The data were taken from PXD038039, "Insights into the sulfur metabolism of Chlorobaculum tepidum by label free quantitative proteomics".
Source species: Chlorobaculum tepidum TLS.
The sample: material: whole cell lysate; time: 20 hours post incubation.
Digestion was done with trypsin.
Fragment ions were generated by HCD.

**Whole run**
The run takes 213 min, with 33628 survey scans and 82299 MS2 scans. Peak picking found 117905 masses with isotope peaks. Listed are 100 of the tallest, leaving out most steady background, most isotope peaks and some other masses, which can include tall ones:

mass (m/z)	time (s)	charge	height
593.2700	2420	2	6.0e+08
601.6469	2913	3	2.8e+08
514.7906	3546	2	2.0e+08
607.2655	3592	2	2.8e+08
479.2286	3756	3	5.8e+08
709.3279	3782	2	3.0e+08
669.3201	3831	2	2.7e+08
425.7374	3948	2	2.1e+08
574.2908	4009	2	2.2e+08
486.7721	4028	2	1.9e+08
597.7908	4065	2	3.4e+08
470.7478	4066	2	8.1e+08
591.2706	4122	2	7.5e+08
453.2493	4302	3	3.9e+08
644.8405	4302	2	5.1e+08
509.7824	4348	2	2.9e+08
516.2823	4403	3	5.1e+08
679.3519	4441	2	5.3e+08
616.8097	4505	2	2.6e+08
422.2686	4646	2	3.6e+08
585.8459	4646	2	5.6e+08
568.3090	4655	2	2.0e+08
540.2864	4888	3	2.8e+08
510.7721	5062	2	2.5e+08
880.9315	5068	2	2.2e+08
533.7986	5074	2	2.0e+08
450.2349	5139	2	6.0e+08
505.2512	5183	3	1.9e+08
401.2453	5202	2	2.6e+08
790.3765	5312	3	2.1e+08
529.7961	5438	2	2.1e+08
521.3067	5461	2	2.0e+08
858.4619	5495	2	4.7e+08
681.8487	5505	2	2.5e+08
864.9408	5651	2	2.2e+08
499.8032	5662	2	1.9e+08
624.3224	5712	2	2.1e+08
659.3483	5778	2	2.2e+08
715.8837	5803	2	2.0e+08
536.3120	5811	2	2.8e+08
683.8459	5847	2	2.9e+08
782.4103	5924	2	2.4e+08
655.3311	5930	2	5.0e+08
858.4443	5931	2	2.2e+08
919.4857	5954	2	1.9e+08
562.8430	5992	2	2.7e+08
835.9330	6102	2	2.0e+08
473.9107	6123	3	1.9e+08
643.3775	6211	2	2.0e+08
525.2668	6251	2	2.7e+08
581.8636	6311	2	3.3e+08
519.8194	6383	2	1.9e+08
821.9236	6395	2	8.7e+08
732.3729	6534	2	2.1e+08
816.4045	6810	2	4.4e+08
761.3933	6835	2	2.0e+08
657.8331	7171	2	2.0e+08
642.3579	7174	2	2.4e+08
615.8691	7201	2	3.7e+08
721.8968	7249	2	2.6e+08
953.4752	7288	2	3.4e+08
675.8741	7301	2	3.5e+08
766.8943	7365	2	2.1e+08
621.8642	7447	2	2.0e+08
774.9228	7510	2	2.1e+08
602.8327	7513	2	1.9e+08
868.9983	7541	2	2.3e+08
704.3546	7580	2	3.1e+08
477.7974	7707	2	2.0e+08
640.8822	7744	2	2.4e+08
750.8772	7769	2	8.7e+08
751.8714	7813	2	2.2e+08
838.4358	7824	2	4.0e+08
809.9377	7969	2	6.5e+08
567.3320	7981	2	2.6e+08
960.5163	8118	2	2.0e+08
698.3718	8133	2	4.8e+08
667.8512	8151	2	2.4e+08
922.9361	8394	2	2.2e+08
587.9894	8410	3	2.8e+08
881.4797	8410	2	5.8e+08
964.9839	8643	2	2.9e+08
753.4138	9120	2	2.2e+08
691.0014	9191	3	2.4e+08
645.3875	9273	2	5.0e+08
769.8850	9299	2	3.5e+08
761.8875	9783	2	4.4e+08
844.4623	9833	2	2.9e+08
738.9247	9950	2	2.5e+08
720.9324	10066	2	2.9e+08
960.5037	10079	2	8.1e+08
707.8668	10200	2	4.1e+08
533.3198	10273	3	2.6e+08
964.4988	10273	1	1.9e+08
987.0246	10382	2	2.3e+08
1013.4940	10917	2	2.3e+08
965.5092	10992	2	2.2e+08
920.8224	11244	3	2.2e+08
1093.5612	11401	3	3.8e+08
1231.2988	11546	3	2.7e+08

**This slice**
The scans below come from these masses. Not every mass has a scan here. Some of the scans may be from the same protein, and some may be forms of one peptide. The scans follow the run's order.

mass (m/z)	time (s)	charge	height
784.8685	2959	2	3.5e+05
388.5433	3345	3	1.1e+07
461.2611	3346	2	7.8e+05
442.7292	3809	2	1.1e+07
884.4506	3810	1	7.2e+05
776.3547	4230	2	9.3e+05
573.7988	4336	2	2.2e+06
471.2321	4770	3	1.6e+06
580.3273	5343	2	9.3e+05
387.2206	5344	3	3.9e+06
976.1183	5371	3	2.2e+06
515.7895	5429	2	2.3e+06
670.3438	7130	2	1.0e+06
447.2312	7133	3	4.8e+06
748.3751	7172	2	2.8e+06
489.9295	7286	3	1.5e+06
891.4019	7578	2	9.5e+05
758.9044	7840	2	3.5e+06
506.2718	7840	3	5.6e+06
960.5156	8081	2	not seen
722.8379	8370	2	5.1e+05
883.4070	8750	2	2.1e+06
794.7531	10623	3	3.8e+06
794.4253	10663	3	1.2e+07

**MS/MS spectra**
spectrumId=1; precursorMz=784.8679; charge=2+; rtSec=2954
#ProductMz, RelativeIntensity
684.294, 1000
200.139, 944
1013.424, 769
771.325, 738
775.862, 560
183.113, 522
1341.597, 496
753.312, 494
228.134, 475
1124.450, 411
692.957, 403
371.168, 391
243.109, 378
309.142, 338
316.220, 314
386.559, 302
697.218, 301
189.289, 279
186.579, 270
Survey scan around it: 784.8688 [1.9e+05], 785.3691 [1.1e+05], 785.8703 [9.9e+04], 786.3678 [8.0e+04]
Peaks accounted for: a2 (200.139); b2 (228.134); int(QN) (243.109); y4 (371.168); y7 (684.294); y8-H2O (753.312); y8 (771.325); precursor-H2O 2+ (775.862); y10 (1013.424); y11-NH3 (1124.450); y13 (1341.597)
Possible sequences:
* QVSLQNQSPSEHAGS (strong)

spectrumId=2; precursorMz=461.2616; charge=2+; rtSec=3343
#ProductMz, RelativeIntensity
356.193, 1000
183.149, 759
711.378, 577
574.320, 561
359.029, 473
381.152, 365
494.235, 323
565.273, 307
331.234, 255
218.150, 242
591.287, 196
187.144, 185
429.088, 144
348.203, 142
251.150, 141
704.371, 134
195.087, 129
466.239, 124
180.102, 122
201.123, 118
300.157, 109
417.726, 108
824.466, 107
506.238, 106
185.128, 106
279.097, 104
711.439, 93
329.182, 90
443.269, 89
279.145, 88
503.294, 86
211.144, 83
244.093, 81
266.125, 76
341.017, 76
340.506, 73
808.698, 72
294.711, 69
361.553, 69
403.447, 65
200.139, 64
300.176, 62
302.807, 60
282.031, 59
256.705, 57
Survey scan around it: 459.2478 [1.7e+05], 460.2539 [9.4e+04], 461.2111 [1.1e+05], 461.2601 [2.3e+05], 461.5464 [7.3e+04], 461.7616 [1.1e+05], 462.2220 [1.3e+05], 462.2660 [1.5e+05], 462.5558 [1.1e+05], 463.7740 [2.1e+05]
Peaks accounted for: a2 (183.149); int(LA) (185.128); int(HG) (195.087); y2-H2O (200.139); y2-NH3 (201.123); b2 (211.144); y2 (218.150); int(GAD) (244.093); int(IH) (251.150); int(HGA) (266.125); int(ADL) (300.157); y3 (331.234); b3 (348.203); y7 2+ (356.193); int(HGAD) (381.152); y6 (574.320); b6 (591.287); b7 (704.371); y7 (711.378); y8 (824.466)
Possible sequences:
* PIHGADLAK (very strong)

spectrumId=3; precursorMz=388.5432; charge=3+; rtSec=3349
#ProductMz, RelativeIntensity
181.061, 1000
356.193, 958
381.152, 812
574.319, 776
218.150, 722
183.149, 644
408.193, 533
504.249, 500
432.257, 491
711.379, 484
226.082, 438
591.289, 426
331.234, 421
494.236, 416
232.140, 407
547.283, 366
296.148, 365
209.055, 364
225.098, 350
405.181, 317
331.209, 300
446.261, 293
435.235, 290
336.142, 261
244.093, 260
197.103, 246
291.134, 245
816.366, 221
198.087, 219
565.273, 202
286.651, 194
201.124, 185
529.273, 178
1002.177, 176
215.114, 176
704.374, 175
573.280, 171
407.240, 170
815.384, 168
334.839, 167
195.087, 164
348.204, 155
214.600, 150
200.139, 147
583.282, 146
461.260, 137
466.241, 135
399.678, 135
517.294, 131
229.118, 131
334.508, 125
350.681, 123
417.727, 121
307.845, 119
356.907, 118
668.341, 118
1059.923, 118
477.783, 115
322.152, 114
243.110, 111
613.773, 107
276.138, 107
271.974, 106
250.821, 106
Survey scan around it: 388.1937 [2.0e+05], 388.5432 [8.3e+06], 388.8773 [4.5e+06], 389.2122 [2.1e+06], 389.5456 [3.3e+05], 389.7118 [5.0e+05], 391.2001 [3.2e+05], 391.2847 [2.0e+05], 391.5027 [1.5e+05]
Relative to scan 2, this peptide measures about 242.10 Da heavier. The two peak together, so the shorter may have broken off the longer in the ion source. Recurring here: scan 2's y2, y3, y6, y7 and y7 2+.
Peaks accounted for: y2-H2O (200.139); y2-NH3 (201.124); a2 (215.114); y2 (218.150); b2-H2O (225.098); b2-NH3 (226.082); b2 (243.110); int(GAD) (244.093); b5-H2O 2+ (286.651); y9 3+ (307.845); b3-H2O (322.152); y3 (331.234); int(PIH) (348.204); b7-H2O 2+ (350.681); y7 2+ (356.193); int(HGAD) (381.152); b8-H2O 2+ (408.193); b4-H2O (435.235); y4 (446.261); y9 2+ (461.260); y5 (517.294); b5-NH3 (573.280); y6 (574.319); int(PIHGAD) (591.289); y7 (711.379); b8-H2O (815.384); b8-NH3 (816.366)
Possible sequences:
* QNPIHGADLAK (very strong)
Probable second peptide in the scan: M[+15.9949]KEVIDTVGR (3+), giving y2 (232.140); b2 (276.138); y3 (331.209); b3 (405.181); y4 (432.257); b4 (504.249); y5 (547.283)

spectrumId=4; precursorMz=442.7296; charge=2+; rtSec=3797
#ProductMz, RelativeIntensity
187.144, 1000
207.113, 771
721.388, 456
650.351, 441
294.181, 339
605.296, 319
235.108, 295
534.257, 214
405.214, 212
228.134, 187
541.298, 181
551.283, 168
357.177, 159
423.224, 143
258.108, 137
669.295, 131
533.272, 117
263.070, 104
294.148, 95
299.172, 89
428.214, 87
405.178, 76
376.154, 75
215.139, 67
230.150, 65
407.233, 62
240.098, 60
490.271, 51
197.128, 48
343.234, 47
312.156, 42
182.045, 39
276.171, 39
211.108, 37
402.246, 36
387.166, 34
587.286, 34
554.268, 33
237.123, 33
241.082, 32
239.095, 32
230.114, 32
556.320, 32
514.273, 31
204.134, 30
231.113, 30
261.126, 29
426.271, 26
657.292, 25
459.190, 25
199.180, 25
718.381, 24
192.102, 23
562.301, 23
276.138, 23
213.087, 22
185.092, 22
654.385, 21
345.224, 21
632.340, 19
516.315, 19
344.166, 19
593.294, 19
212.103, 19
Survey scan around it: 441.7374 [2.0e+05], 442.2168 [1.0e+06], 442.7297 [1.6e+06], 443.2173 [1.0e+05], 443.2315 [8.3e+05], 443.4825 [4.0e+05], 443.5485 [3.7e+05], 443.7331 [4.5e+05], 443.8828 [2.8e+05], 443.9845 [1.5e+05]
Peaks accounted for: a2 (207.113); int(VQ) (228.134); int(QE-CO) (230.114); b2 (235.108); int(QE-H2O) (240.098); int(QE) (258.108); y2-H2O (276.171); y2 (294.181); int(AVQ) (299.172); int(VQE) (357.177); int(QEF-H2O) (387.166); int(QEF) (405.178); y3-H2O (405.214); y3 (423.224); int(AVQE) (428.214); y4-H2O (533.272); y4-NH3 (534.257); y4 (551.283); y5-H2O (632.340); y5 (650.351); y6 (721.388)
Possible sequences:
* YAVQEFK (very strong)

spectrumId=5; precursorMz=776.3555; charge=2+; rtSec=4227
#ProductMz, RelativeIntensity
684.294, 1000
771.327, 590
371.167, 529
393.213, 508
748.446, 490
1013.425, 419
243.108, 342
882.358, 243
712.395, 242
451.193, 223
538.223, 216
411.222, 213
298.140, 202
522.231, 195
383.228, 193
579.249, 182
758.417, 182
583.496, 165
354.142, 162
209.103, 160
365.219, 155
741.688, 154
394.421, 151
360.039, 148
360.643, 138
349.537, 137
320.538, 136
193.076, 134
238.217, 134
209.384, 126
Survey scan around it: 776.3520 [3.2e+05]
Against scan 1, the neutral mass is about 17.02 Da lighter. The peaks in common include scan 1's y4, y7, y8 and y10.
Peaks accounted for: int(HA) (209.103); int(QN) (243.108); b3 (298.140); int(SEH) (354.142); y4 (371.167); a4 (383.228); b4-H2O (393.213); b4 (411.222); int(PSEH) (451.193); int(PSEHA) (522.231); int(PSEHAG) (579.249); y7 (684.294); y8 (771.327); y9-NH3 (882.358); y10 (1013.425)
Possible sequences:
* [-17.0265]-QVSLQNQSPSEHAGS (strong)

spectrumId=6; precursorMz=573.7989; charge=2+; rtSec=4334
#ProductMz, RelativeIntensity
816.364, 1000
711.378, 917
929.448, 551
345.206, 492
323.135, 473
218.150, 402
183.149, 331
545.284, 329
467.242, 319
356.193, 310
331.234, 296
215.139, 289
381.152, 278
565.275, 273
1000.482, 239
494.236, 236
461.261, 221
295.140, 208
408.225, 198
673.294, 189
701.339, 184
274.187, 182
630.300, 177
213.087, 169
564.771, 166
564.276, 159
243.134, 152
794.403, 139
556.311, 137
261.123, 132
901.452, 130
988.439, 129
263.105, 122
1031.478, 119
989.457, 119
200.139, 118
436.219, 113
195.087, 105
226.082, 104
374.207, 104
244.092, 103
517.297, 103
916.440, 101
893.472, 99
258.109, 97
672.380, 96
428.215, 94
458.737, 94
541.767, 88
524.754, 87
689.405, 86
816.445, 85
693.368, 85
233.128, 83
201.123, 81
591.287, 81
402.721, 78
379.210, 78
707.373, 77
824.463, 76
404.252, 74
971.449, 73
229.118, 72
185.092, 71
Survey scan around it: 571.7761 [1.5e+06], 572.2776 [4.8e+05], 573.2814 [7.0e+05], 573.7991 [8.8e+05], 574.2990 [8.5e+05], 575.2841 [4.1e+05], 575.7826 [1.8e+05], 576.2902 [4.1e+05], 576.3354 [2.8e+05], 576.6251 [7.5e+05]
Relative to scan 3, the neutral mass is about 17.02 Da lighter. Shared peaks include that scan's y2, y3, y5, y7, y7 2+ and y9 2+. Shifted by that mass: scan 3's b2 to 226.082.
Peaks accounted for: int(HG) (195.087); y2-H2O (200.139); y2-NH3 (201.123); y2 (218.150); b2 (226.082); int(DL) (229.118); int(GAD) (244.092); a3 (295.140); b3 (323.135); y3 (331.234); y7 2+ (356.193); int(IHGA) (379.210); int(HGAD) (381.152); a4 (408.225); b4 (436.219); y9 2+ (461.261); y5 (517.297); y6-H2O (556.311); int(PIHGAD) (591.287); b6 (630.300); y7-H2O (693.368); b7 (701.339); y7 (711.378); b8 (816.364); y8 (824.463); a9 (901.452); b9 (929.448); b10 (1000.482)
Possible sequences:
* [-17.0265]-QNPIHGADLAK (very strong)

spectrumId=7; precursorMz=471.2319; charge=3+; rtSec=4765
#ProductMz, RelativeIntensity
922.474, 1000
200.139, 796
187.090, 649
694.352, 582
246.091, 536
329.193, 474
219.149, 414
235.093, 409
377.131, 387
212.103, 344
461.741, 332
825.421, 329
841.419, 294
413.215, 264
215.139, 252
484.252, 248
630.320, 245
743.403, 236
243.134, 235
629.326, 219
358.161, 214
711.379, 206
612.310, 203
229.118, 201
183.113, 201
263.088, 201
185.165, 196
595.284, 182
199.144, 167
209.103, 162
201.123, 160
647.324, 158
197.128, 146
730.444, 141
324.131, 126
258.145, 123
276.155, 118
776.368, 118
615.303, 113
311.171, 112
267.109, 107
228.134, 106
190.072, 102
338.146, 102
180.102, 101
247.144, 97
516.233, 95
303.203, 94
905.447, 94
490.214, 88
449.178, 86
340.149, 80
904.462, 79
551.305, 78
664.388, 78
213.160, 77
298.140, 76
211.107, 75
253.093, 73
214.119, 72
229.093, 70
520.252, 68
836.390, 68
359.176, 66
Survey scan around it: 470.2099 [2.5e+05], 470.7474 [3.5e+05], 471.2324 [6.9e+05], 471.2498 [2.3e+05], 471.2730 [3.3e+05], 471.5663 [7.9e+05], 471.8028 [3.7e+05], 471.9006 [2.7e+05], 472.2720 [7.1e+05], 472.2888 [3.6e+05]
Peaks accounted for: a2 (235.093); y2-H2O (258.145); b2 (263.088); y2 (276.155); int(PNV) (311.171); int(AHE) (338.146); int(MNI) (359.176); b3 (377.131); y3 (413.215); y8 2+ (461.741); y4 (484.252); b4 (490.214); y5-NH3 (595.284); y5 (612.310); int(PNVQAH) (647.324); y6-NH3 (694.352); y6 (711.379); y7 (825.421); y8-H2O (904.462); y8-NH3 (905.447); y8 (922.474)
Possible sequences:
* MMNIPNVQAHEK (very strong)

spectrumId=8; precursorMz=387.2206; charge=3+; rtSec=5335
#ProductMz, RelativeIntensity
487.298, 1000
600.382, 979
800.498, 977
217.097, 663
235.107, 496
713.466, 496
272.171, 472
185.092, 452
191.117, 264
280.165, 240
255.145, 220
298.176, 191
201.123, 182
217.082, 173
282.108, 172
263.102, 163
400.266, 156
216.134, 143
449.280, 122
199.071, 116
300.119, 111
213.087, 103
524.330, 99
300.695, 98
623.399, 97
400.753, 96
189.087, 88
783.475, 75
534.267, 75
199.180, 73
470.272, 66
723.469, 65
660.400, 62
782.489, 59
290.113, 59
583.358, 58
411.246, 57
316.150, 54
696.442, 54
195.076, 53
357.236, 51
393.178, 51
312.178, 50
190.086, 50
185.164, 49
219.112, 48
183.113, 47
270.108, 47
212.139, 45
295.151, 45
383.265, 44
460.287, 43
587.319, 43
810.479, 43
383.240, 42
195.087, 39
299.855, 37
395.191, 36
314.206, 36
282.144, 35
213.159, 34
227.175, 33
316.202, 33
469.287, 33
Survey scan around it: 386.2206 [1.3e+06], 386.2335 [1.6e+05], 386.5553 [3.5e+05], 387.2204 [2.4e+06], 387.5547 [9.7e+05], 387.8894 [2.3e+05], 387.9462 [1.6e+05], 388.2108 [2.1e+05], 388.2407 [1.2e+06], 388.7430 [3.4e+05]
Peaks accounted for: int(SL-H2O) (183.113); int(PS) (185.092); int(LL-CO) (199.180); int(SL) (201.123); int(DP) (213.087); int(SK) (216.134); int(LL) (227.175); a2 (235.107); y2-NH3 (255.145); b2 (263.102); y2 (272.171); int(PSL-H2O) (280.165); int(DPS-H2O) (282.108); int(PSL) (298.176); y8 3+ (299.855); int(DPS) (300.119); y5 2+ (300.695); int(SLL) (314.206); y6 2+ (357.236); y3-NH3 (383.240); y3 (400.266); y7 2+ (400.753); y8 2+ (449.280); y4-H2O (469.287); y4-NH3 (470.272); y4 (487.298); y5-NH3 (583.358); y5 (600.382); y6-NH3 (696.442); y6 (713.466); y7-H2O (782.489); y7-NH3 (783.475); y7 (800.498)
Possible sequences:
* FDPSLLSKPR (very strong)

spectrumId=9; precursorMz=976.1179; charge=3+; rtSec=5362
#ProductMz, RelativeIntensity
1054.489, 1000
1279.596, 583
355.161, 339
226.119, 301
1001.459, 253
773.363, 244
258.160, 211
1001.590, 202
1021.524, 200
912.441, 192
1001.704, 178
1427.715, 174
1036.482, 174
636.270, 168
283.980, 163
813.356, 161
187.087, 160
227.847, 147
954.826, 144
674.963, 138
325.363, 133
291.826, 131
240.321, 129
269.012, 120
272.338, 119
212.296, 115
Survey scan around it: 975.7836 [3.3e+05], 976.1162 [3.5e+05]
Peaks accounted for: none
Possible sequences: no peptide assigned

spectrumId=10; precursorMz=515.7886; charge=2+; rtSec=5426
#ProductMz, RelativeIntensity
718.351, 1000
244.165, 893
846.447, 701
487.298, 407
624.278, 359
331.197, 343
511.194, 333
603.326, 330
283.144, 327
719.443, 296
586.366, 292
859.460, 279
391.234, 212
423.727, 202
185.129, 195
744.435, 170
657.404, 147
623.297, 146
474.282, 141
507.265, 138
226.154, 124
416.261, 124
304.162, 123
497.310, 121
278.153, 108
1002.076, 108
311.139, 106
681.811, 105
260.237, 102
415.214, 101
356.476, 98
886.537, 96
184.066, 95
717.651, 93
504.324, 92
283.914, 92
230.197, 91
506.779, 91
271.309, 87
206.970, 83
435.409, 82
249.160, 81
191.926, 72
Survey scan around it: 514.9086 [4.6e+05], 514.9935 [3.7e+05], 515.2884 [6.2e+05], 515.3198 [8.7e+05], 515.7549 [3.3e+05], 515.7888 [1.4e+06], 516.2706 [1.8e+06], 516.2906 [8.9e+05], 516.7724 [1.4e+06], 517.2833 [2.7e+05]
Peaks accounted for: b2 (185.129); y6-NH3 2+ (415.214); y6 2+ (423.727); y3 (474.282); precursor-H2O 2+ (506.779); y4 (603.326); y5 (718.351); y6 (846.447)
Possible sequences:
* ALKDELWR (moderate)
Probable second peptide in the scan: GLDSAVAAGLR (2+), giving y4 (416.261); y5 (487.298); y6 (586.366); y7 (657.404); y8 (744.435); y9 (859.460)

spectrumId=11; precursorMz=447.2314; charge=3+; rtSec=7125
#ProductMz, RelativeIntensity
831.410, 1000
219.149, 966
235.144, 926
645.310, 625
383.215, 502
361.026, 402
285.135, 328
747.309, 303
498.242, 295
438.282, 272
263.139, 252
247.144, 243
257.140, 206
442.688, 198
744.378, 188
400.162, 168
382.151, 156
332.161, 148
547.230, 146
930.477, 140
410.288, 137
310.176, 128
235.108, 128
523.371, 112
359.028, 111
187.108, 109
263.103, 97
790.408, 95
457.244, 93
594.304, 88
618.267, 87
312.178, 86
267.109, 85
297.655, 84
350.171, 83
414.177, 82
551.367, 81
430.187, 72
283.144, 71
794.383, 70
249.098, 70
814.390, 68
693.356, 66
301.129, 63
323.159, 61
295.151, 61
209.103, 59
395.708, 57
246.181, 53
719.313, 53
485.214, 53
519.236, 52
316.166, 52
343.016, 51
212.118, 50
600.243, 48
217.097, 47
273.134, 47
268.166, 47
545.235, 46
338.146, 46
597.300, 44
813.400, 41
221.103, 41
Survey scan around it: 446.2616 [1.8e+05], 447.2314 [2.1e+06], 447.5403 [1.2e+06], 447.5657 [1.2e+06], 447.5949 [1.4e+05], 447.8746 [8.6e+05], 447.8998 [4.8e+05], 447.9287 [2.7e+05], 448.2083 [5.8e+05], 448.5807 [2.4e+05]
Peaks accounted for: int(VS) (187.108); int(AH) (209.103); a2 (219.149); int(FD-CO) (235.108); int(VY-CO) (235.144); b2 (247.144); int(FD) (263.103); int(VY) (263.139); y2-NH3 (295.151); y2 (312.178); y5 2+ (323.159); int(YVS-H2O) (332.161); int(YVS) (350.171); y3 (383.215); y4 (498.242); y5 (645.310); y6 (744.378); y7-H2O (813.400); y7-NH3 (814.390); y7 (831.410); y8 (930.477)
Possible sequences:
* FVYVSVFDAHR (very strong)
Probable second peptide in the scan: HFDFAEHFYK (3+), giving b2 (285.135); y2 (310.176); b3 (400.162); y3 (457.244); b4 (547.230); y4 (594.304); b5 (618.267); b6 (747.309); y6 (794.383)

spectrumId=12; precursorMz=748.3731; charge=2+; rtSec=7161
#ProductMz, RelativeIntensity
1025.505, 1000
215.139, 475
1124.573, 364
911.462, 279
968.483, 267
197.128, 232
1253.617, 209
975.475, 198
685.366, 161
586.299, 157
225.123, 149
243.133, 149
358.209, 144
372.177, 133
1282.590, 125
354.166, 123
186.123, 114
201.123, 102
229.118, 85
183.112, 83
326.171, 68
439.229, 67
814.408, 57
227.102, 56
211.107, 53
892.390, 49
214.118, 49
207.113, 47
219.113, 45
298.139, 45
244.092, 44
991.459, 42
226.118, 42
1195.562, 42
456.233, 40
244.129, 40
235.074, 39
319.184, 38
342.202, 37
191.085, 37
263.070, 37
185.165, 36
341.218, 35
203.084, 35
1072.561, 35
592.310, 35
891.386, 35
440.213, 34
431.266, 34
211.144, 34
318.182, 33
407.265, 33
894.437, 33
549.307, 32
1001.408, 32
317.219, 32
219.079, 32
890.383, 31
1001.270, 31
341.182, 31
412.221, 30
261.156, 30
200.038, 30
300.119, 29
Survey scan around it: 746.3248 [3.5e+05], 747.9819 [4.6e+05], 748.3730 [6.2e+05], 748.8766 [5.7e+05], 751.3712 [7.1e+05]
Peaks accounted for: int(EV-CO) (201.123); int(EV-H2O) (211.107); int(VGG) (214.118); a2 (215.139); b2-H2O (225.123); int(PE) (227.102); int(EV) (229.118); b2 (243.133); int(PEV) (326.171); int(IEV) (342.202); b3-H2O (354.166); b3 (372.177); y3 (439.229); y7 2+ (456.233); y4 (586.299); y5 (685.366); y6 (814.408); y7-NH3 (894.437); y7 (911.462); y8 (968.483); y9 (1025.505); y10 (1124.573); y11 (1253.617)
Possible sequences:
* EIEVGGPEVFTYR (very strong)

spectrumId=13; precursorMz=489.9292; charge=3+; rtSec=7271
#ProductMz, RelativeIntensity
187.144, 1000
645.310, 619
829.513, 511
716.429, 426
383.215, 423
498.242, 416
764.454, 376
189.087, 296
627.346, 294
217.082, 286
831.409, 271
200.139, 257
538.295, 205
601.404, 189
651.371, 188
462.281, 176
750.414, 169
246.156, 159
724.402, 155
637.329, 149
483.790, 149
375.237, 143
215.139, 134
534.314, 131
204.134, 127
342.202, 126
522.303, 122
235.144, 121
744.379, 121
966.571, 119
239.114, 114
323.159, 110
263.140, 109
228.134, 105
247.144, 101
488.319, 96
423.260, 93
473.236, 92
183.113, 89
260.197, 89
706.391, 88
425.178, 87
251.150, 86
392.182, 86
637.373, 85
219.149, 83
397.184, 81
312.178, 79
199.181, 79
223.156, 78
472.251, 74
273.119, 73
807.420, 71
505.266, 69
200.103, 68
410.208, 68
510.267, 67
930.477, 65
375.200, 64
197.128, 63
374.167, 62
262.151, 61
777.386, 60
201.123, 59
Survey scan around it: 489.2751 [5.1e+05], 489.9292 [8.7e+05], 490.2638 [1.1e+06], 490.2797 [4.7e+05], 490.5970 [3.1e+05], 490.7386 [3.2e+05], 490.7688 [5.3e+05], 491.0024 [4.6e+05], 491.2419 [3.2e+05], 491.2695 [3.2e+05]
Against scan 11, the neutral mass is about 128.09 Da heavier. The peaks in common include that scan's y2, y3, y4, y5, y5 2+, y6, y7 and y8. Shifted by that mass: scan 11's b2 to 375.237 (b3 here).
Peaks accounted for: y2 (312.178); y5 2+ (323.159); b3 (375.237); y3 (383.215); int(FVY) (410.208); y4 (498.242); b5 (637.373); y5 (645.310); b6-H2O (706.391); b6 (724.402); y6 (744.379); y7 (831.409); y8 (930.477)
Possible sequences:
* KFVYVSVFDAHR (very strong)
Probable second peptide in the scan: TLGETHLDIIISR (3+), giving b2 (215.139); y2 (262.151); y4 (488.319); y5 (601.404); y6 (716.429); y7 (829.513); y8 (966.571)

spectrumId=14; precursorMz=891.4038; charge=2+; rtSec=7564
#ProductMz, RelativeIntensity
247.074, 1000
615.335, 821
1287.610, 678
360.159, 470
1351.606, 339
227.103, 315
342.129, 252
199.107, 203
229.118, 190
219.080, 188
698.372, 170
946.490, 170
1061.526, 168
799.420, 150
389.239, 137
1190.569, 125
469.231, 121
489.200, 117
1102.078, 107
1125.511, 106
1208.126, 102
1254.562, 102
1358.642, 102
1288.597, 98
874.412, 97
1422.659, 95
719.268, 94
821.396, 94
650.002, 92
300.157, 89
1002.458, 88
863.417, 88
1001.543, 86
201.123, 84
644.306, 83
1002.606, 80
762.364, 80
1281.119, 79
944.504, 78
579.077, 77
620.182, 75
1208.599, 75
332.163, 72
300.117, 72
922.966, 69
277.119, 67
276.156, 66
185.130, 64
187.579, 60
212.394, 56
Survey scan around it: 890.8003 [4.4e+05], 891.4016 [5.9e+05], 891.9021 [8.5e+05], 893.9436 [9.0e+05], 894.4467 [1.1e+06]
Peaks accounted for: int(IA) (185.130); int(PE-CO) (199.107); int(DI-CO) (201.123); a2 (219.080); int(PE) (227.103); int(DI) (229.118); b2 (247.074); y2 (276.156); int(DIA) (300.157); a3 (332.163); int(PED) (342.129); b3 (360.159); y3 (389.239); int(PELE) (469.231); int(PEDF) (489.200); y5 (615.335); y6-CH4SO (698.372); y6 (762.364); y7-CH4SO (799.420); y7 (863.417); y8-CH4SO (946.490); y9 (1125.511); y10 (1254.562); y11-CH4SO (1287.610); y11 (1351.606); y12-CH4SO (1358.642)
Possible sequences:
* MDIAPEDFTM[+15.9949]PELEK (very strong)

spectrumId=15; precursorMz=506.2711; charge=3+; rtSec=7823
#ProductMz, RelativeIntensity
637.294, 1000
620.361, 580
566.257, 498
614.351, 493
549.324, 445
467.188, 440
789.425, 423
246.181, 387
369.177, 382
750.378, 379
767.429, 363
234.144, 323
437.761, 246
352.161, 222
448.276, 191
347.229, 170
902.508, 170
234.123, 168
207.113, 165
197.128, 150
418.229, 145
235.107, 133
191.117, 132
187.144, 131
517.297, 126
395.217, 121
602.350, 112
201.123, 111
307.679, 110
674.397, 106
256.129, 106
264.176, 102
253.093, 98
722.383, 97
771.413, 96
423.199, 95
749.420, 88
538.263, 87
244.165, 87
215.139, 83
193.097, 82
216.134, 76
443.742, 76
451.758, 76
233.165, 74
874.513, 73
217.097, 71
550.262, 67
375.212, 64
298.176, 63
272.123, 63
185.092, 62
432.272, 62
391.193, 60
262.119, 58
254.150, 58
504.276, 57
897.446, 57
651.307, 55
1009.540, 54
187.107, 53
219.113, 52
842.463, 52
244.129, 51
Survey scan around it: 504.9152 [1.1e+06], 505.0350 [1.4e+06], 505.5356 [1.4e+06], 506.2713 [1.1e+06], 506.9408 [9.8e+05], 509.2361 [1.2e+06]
Peaks accounted for: a2 (187.107); int(TL-CO) (187.144); int(FA-CO) (191.117); int(TL-H2O) (197.128); int(LS) (201.123); int(TL) (215.139); y2-H2O (216.134); int(FA) (219.113); y2 (234.144); int(HD) (253.093); y3 (347.229); b3 (352.161); y7-H2O 2+ (375.212); int(HDVA) (423.199); y4 (448.276); b4 (467.188); y10-NH3 2+ (517.297); a5 (538.263); y5 (549.324); b5 (566.257); y6-H2O (602.350); y6 (620.361); b6 (637.294); a7 (722.383); y7-H2O (749.420); b7 (750.378); y7 (767.429); b8 (897.446)
Possible sequences:
* DVHDVALFATTLSK (very strong)
Probable second peptide in the scan: RFKLEDLPVGDVK (3+), giving y2 (246.181); y4 (418.229); b3 (432.272); y6 (614.351); b5 (674.397); b6 (789.425); y8 (842.463); b7 (902.508)

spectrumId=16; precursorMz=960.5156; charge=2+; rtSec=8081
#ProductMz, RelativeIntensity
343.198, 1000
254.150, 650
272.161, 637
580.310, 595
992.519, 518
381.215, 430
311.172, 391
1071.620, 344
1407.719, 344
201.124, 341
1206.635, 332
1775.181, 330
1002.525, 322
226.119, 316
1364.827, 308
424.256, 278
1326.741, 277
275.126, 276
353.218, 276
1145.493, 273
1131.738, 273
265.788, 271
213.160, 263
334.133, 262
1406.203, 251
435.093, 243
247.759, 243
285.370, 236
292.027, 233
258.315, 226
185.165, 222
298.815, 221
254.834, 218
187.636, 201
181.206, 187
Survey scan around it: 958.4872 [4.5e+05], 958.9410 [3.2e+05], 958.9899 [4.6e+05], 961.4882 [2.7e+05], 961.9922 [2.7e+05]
Peaks accounted for: none
Possible sequences: no confident match
Several fragments fit a peptide of similar m/z: ASIAVAEATLANVQAQYAK (2+), giving b3 (272.161); b4 (343.198); y3 (381.215); y5 (580.310); y9 (992.519)

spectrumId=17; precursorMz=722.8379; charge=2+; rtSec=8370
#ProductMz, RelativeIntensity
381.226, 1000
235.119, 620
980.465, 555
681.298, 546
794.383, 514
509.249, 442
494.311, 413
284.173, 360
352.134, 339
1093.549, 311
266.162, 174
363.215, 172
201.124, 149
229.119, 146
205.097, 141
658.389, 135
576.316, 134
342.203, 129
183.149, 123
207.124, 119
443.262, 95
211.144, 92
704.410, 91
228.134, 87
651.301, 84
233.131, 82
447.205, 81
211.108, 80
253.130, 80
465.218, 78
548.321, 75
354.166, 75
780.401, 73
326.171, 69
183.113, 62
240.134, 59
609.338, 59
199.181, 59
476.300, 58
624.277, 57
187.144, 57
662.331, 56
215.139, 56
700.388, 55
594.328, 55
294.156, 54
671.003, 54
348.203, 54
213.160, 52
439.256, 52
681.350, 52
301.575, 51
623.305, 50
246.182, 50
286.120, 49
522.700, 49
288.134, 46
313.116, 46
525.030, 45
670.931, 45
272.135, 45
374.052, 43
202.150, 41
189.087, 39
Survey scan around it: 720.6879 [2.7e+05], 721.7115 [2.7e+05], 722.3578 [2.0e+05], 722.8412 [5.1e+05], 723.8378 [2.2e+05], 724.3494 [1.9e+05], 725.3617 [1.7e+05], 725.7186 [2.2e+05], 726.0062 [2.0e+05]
Peaks accounted for: b2 (205.097); y2-NH3 (272.135); b3-CH4SO (288.134); b3 (352.134); b4-H2O (447.205); b4 (465.218); y4 (509.249); a5 (623.305); y5 (624.277); b5 (651.301); y6 (681.298); b6-CH4SO (700.388); y7 (794.383); y8 (980.465); y9 (1093.549)
Possible sequences:
* GFM[+15.9949]LWIGDGYNR (very strong)

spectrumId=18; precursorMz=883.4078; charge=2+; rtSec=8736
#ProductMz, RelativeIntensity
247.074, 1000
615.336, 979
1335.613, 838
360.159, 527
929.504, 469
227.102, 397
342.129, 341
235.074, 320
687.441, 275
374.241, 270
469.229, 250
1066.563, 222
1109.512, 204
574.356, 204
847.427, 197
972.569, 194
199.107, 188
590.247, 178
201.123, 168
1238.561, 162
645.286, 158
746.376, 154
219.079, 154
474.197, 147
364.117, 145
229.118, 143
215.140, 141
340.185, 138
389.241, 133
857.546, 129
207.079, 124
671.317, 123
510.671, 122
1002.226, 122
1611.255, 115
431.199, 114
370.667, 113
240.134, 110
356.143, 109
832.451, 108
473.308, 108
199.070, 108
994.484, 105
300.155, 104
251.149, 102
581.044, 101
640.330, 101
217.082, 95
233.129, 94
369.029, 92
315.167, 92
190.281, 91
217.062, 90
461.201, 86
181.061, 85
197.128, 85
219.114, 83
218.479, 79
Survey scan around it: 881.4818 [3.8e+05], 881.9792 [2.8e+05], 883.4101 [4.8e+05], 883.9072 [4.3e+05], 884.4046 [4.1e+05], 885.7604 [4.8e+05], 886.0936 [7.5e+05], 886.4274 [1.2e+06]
Relative to scan 14, this peptide measures about 15.99 Da lighter. Shared peaks include that scan's b2, b3, y3 and y5. Shifted by that mass: scan 14's y6 to 746.376, y7 to 847.427, y9 to 1109.512, y10 to 1238.561, y11 to 1335.613.
Peaks accounted for: a2 (219.079); b2 (247.074); int(DIA) (300.155); int(PEL) (340.185); int(PED) (342.129); b3 (360.159); y3 (389.241); b4 (431.199); int(PELE) (469.229); int(PEDFT) (590.247); y5 (615.336); y6 (746.376); y7 (847.427); y8 (994.484); y9 (1109.512); y10 (1238.561); y11 (1335.613)
Possible sequences:
* MDIAPEDFTMPELEK (very strong)

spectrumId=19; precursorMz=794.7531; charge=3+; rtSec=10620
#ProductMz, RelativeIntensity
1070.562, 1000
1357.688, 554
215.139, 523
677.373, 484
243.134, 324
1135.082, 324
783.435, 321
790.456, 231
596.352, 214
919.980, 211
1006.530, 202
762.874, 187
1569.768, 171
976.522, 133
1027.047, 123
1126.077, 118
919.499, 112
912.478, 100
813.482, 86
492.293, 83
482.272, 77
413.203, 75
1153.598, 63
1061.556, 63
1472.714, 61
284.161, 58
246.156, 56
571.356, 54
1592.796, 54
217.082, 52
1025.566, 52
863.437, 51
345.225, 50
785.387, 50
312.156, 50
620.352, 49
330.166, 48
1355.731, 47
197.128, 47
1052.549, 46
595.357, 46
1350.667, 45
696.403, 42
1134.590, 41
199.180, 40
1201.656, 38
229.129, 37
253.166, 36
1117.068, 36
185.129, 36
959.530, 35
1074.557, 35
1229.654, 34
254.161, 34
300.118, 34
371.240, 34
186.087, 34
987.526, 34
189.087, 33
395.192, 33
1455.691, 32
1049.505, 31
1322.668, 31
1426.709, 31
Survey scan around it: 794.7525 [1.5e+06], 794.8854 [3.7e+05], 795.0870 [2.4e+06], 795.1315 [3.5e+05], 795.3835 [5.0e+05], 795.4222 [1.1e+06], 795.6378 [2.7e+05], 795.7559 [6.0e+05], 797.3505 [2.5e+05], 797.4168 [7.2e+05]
Peaks accounted for: int(GQ) (186.087); int(ST) (189.087); a2 (215.139); int(ES) (217.082); y2-NH3 (229.129); b2 (243.134); y2 (246.156); int(RP) (254.161); b3-H2O (312.156); b3 (330.166); y3 (345.225); b4-H2O (413.203); int(IRPN[+0.9840]) (482.272); y4 (492.293); y5 (620.352); y6 (677.373); y14 2+ (785.387); y7 (790.456); b7 (813.482); y15 2+ (863.437); y8 (919.499); y16 2+ (919.980); y17 2+ (976.522); y9 (1006.530); b9 (1025.566); y18 2+ (1027.047); y19-H2O 2+ (1061.556); y19 2+ (1070.562); y20-H2O 2+ (1126.077); y20 2+ (1135.082); y10 (1153.598); a11 (1201.656); b11 (1229.654); y12 (1357.688); y13-NH3 (1455.691); y13 (1472.714); y14 (1569.768); b14 (1592.796)
Possible sequences:
* IESTIIRPN[+0.9840]GFFSEIGQFVAR (very strong)

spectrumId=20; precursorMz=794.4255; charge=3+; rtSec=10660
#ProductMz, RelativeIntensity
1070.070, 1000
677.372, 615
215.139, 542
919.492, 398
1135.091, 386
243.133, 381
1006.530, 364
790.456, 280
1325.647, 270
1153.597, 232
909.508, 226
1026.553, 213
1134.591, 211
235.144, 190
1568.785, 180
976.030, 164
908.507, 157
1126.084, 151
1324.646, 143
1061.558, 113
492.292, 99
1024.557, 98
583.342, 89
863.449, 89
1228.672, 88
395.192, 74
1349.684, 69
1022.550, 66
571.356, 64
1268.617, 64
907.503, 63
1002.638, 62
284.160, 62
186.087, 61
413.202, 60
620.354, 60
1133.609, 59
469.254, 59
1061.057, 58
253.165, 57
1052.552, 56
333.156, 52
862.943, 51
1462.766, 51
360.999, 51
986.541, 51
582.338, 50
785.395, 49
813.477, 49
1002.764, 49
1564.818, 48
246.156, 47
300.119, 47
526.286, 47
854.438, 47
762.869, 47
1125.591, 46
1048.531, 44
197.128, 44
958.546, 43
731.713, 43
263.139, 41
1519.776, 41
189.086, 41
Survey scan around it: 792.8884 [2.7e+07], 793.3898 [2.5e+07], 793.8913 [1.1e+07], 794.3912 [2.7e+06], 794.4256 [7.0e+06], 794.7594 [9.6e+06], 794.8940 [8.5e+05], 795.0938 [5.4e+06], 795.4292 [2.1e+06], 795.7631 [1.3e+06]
Compared with scan 19, this peptide measures about 0.98 Da lighter. Recurring here: that scan's y2, y4, y5, y6, y7, y8, y9 and y10. Shifted by that mass, divided by the ion's charge: that scan's b11 to 1228.672, y14 to 1568.785, y15 2+ to 862.943, y17 2+ to 976.030, y18 2+ to 1026.553.
Peaks accounted for: int(GQ) (186.087); int(ST) (189.086); a2 (215.139); b2 (243.133); y2 (246.156); int(GQF) (333.156); b4-H2O (413.202); y4 (492.292); b5-H2O (526.286); y5 (620.354); y6 (677.372); y7 (790.456); b7 (813.477); y15-NH3 2+ (854.438); y15 2+ (862.943); y15 2+ isotope (863.449); y8 (919.492); y17 2+ (976.030); y9 (1006.530); y18 2+ (1026.553); y19-H2O 2+ (1061.057); y19-NH3 2+ (1061.558); y19 2+ (1070.070); y20-H2O 2+ (1125.591); y20-NH3 2+ (1126.084); y20 2+ (1134.591); y20 2+ isotope (1135.091); y10 (1153.597); b11 (1228.672); b13 (1462.766); y14 (1568.785)
Possible sequences:
* IESTIIRPNGFFSEIGQFVAR (very strong)

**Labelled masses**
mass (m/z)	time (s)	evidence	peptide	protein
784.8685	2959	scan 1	QVSLQNQSPSEHAGS	obg
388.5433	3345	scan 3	QNPIHGADLAK	NAD(P)-binding domain-containing protein (Q8KF49)
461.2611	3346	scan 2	PIHGADLAK	NAD(P)-binding domain-containing protein (Q8KF49)
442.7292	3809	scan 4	YAVQEFK	NAD(P)-binding domain-containing protein (Q8KF49)
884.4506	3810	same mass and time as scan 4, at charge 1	YAVQEFK	NAD(P)-binding domain-containing protein (Q8KF49)
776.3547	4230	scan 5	[-17.0265]-QVSLQNQSPSEHAGS	obg
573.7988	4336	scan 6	[-17.0265]-QNPIHGADLAK	NAD(P)-binding domain-containing protein (Q8KF49)
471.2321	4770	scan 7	MMNIPNVQAHEK	NAD(P)-binding domain-containing protein (Q8KF49)
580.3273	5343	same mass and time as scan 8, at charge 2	FDPSLLSKPR	obg
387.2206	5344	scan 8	FDPSLLSKPR	obg
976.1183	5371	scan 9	no label	-
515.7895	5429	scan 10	ALKDELWR (uncertain)	obg, if the peptide is right
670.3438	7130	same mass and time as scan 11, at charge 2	FVYVSVFDAHR	NAD(P)-binding domain-containing protein (Q8KF49)
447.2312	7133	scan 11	FVYVSVFDAHR	NAD(P)-binding domain-containing protein (Q8KF49)
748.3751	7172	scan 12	EIEVGGPEVFTYR	NAD(P)-binding domain-containing protein (Q8KF49)
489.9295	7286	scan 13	KFVYVSVFDAHR	NAD(P)-binding domain-containing protein (Q8KF49)
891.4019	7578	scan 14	MDIAPEDFTM[+15.9949]PELEK	obg
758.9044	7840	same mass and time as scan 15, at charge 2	DVHDVALFATTLSK	NAD(P)-binding domain-containing protein (Q8KF49)
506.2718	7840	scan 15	DVHDVALFATTLSK	NAD(P)-binding domain-containing protein (Q8KF49)
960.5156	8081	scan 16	no label	-
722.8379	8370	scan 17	GFM[+15.9949]LWIGDGYNR	NAD(P)-binding domain-containing protein (Q8KF49)
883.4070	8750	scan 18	MDIAPEDFTMPELEK	obg
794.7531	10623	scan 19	IESTIIRPN[+0.9840]GFFSEIGQFVAR	NAD(P)-binding domain-containing protein (Q8KF49)
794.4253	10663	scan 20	IESTIIRPNGFFSEIGQFVAR	NAD(P)-binding domain-containing protein (Q8KF49)

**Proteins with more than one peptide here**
- Scans 1, 5, 8, 14 and 18: 3 peptides of GTPase Obg (obg, Q8KAF0). These scans cover residues 266-275, 282-296 and 321-335 of its 335 residues. Scan 10 may belong here too.
- Scans 2, 3, 4, 6, 7, 11, 12, 13, 15, 17, 19 and 20: 10 peptides of NAD(P)-binding domain-containing protein (CT0483, Q8KF49). These scans cover residues 16-22, 114-137, 147-167, 171-193, 205-217 and 254-267 of its 292 residues.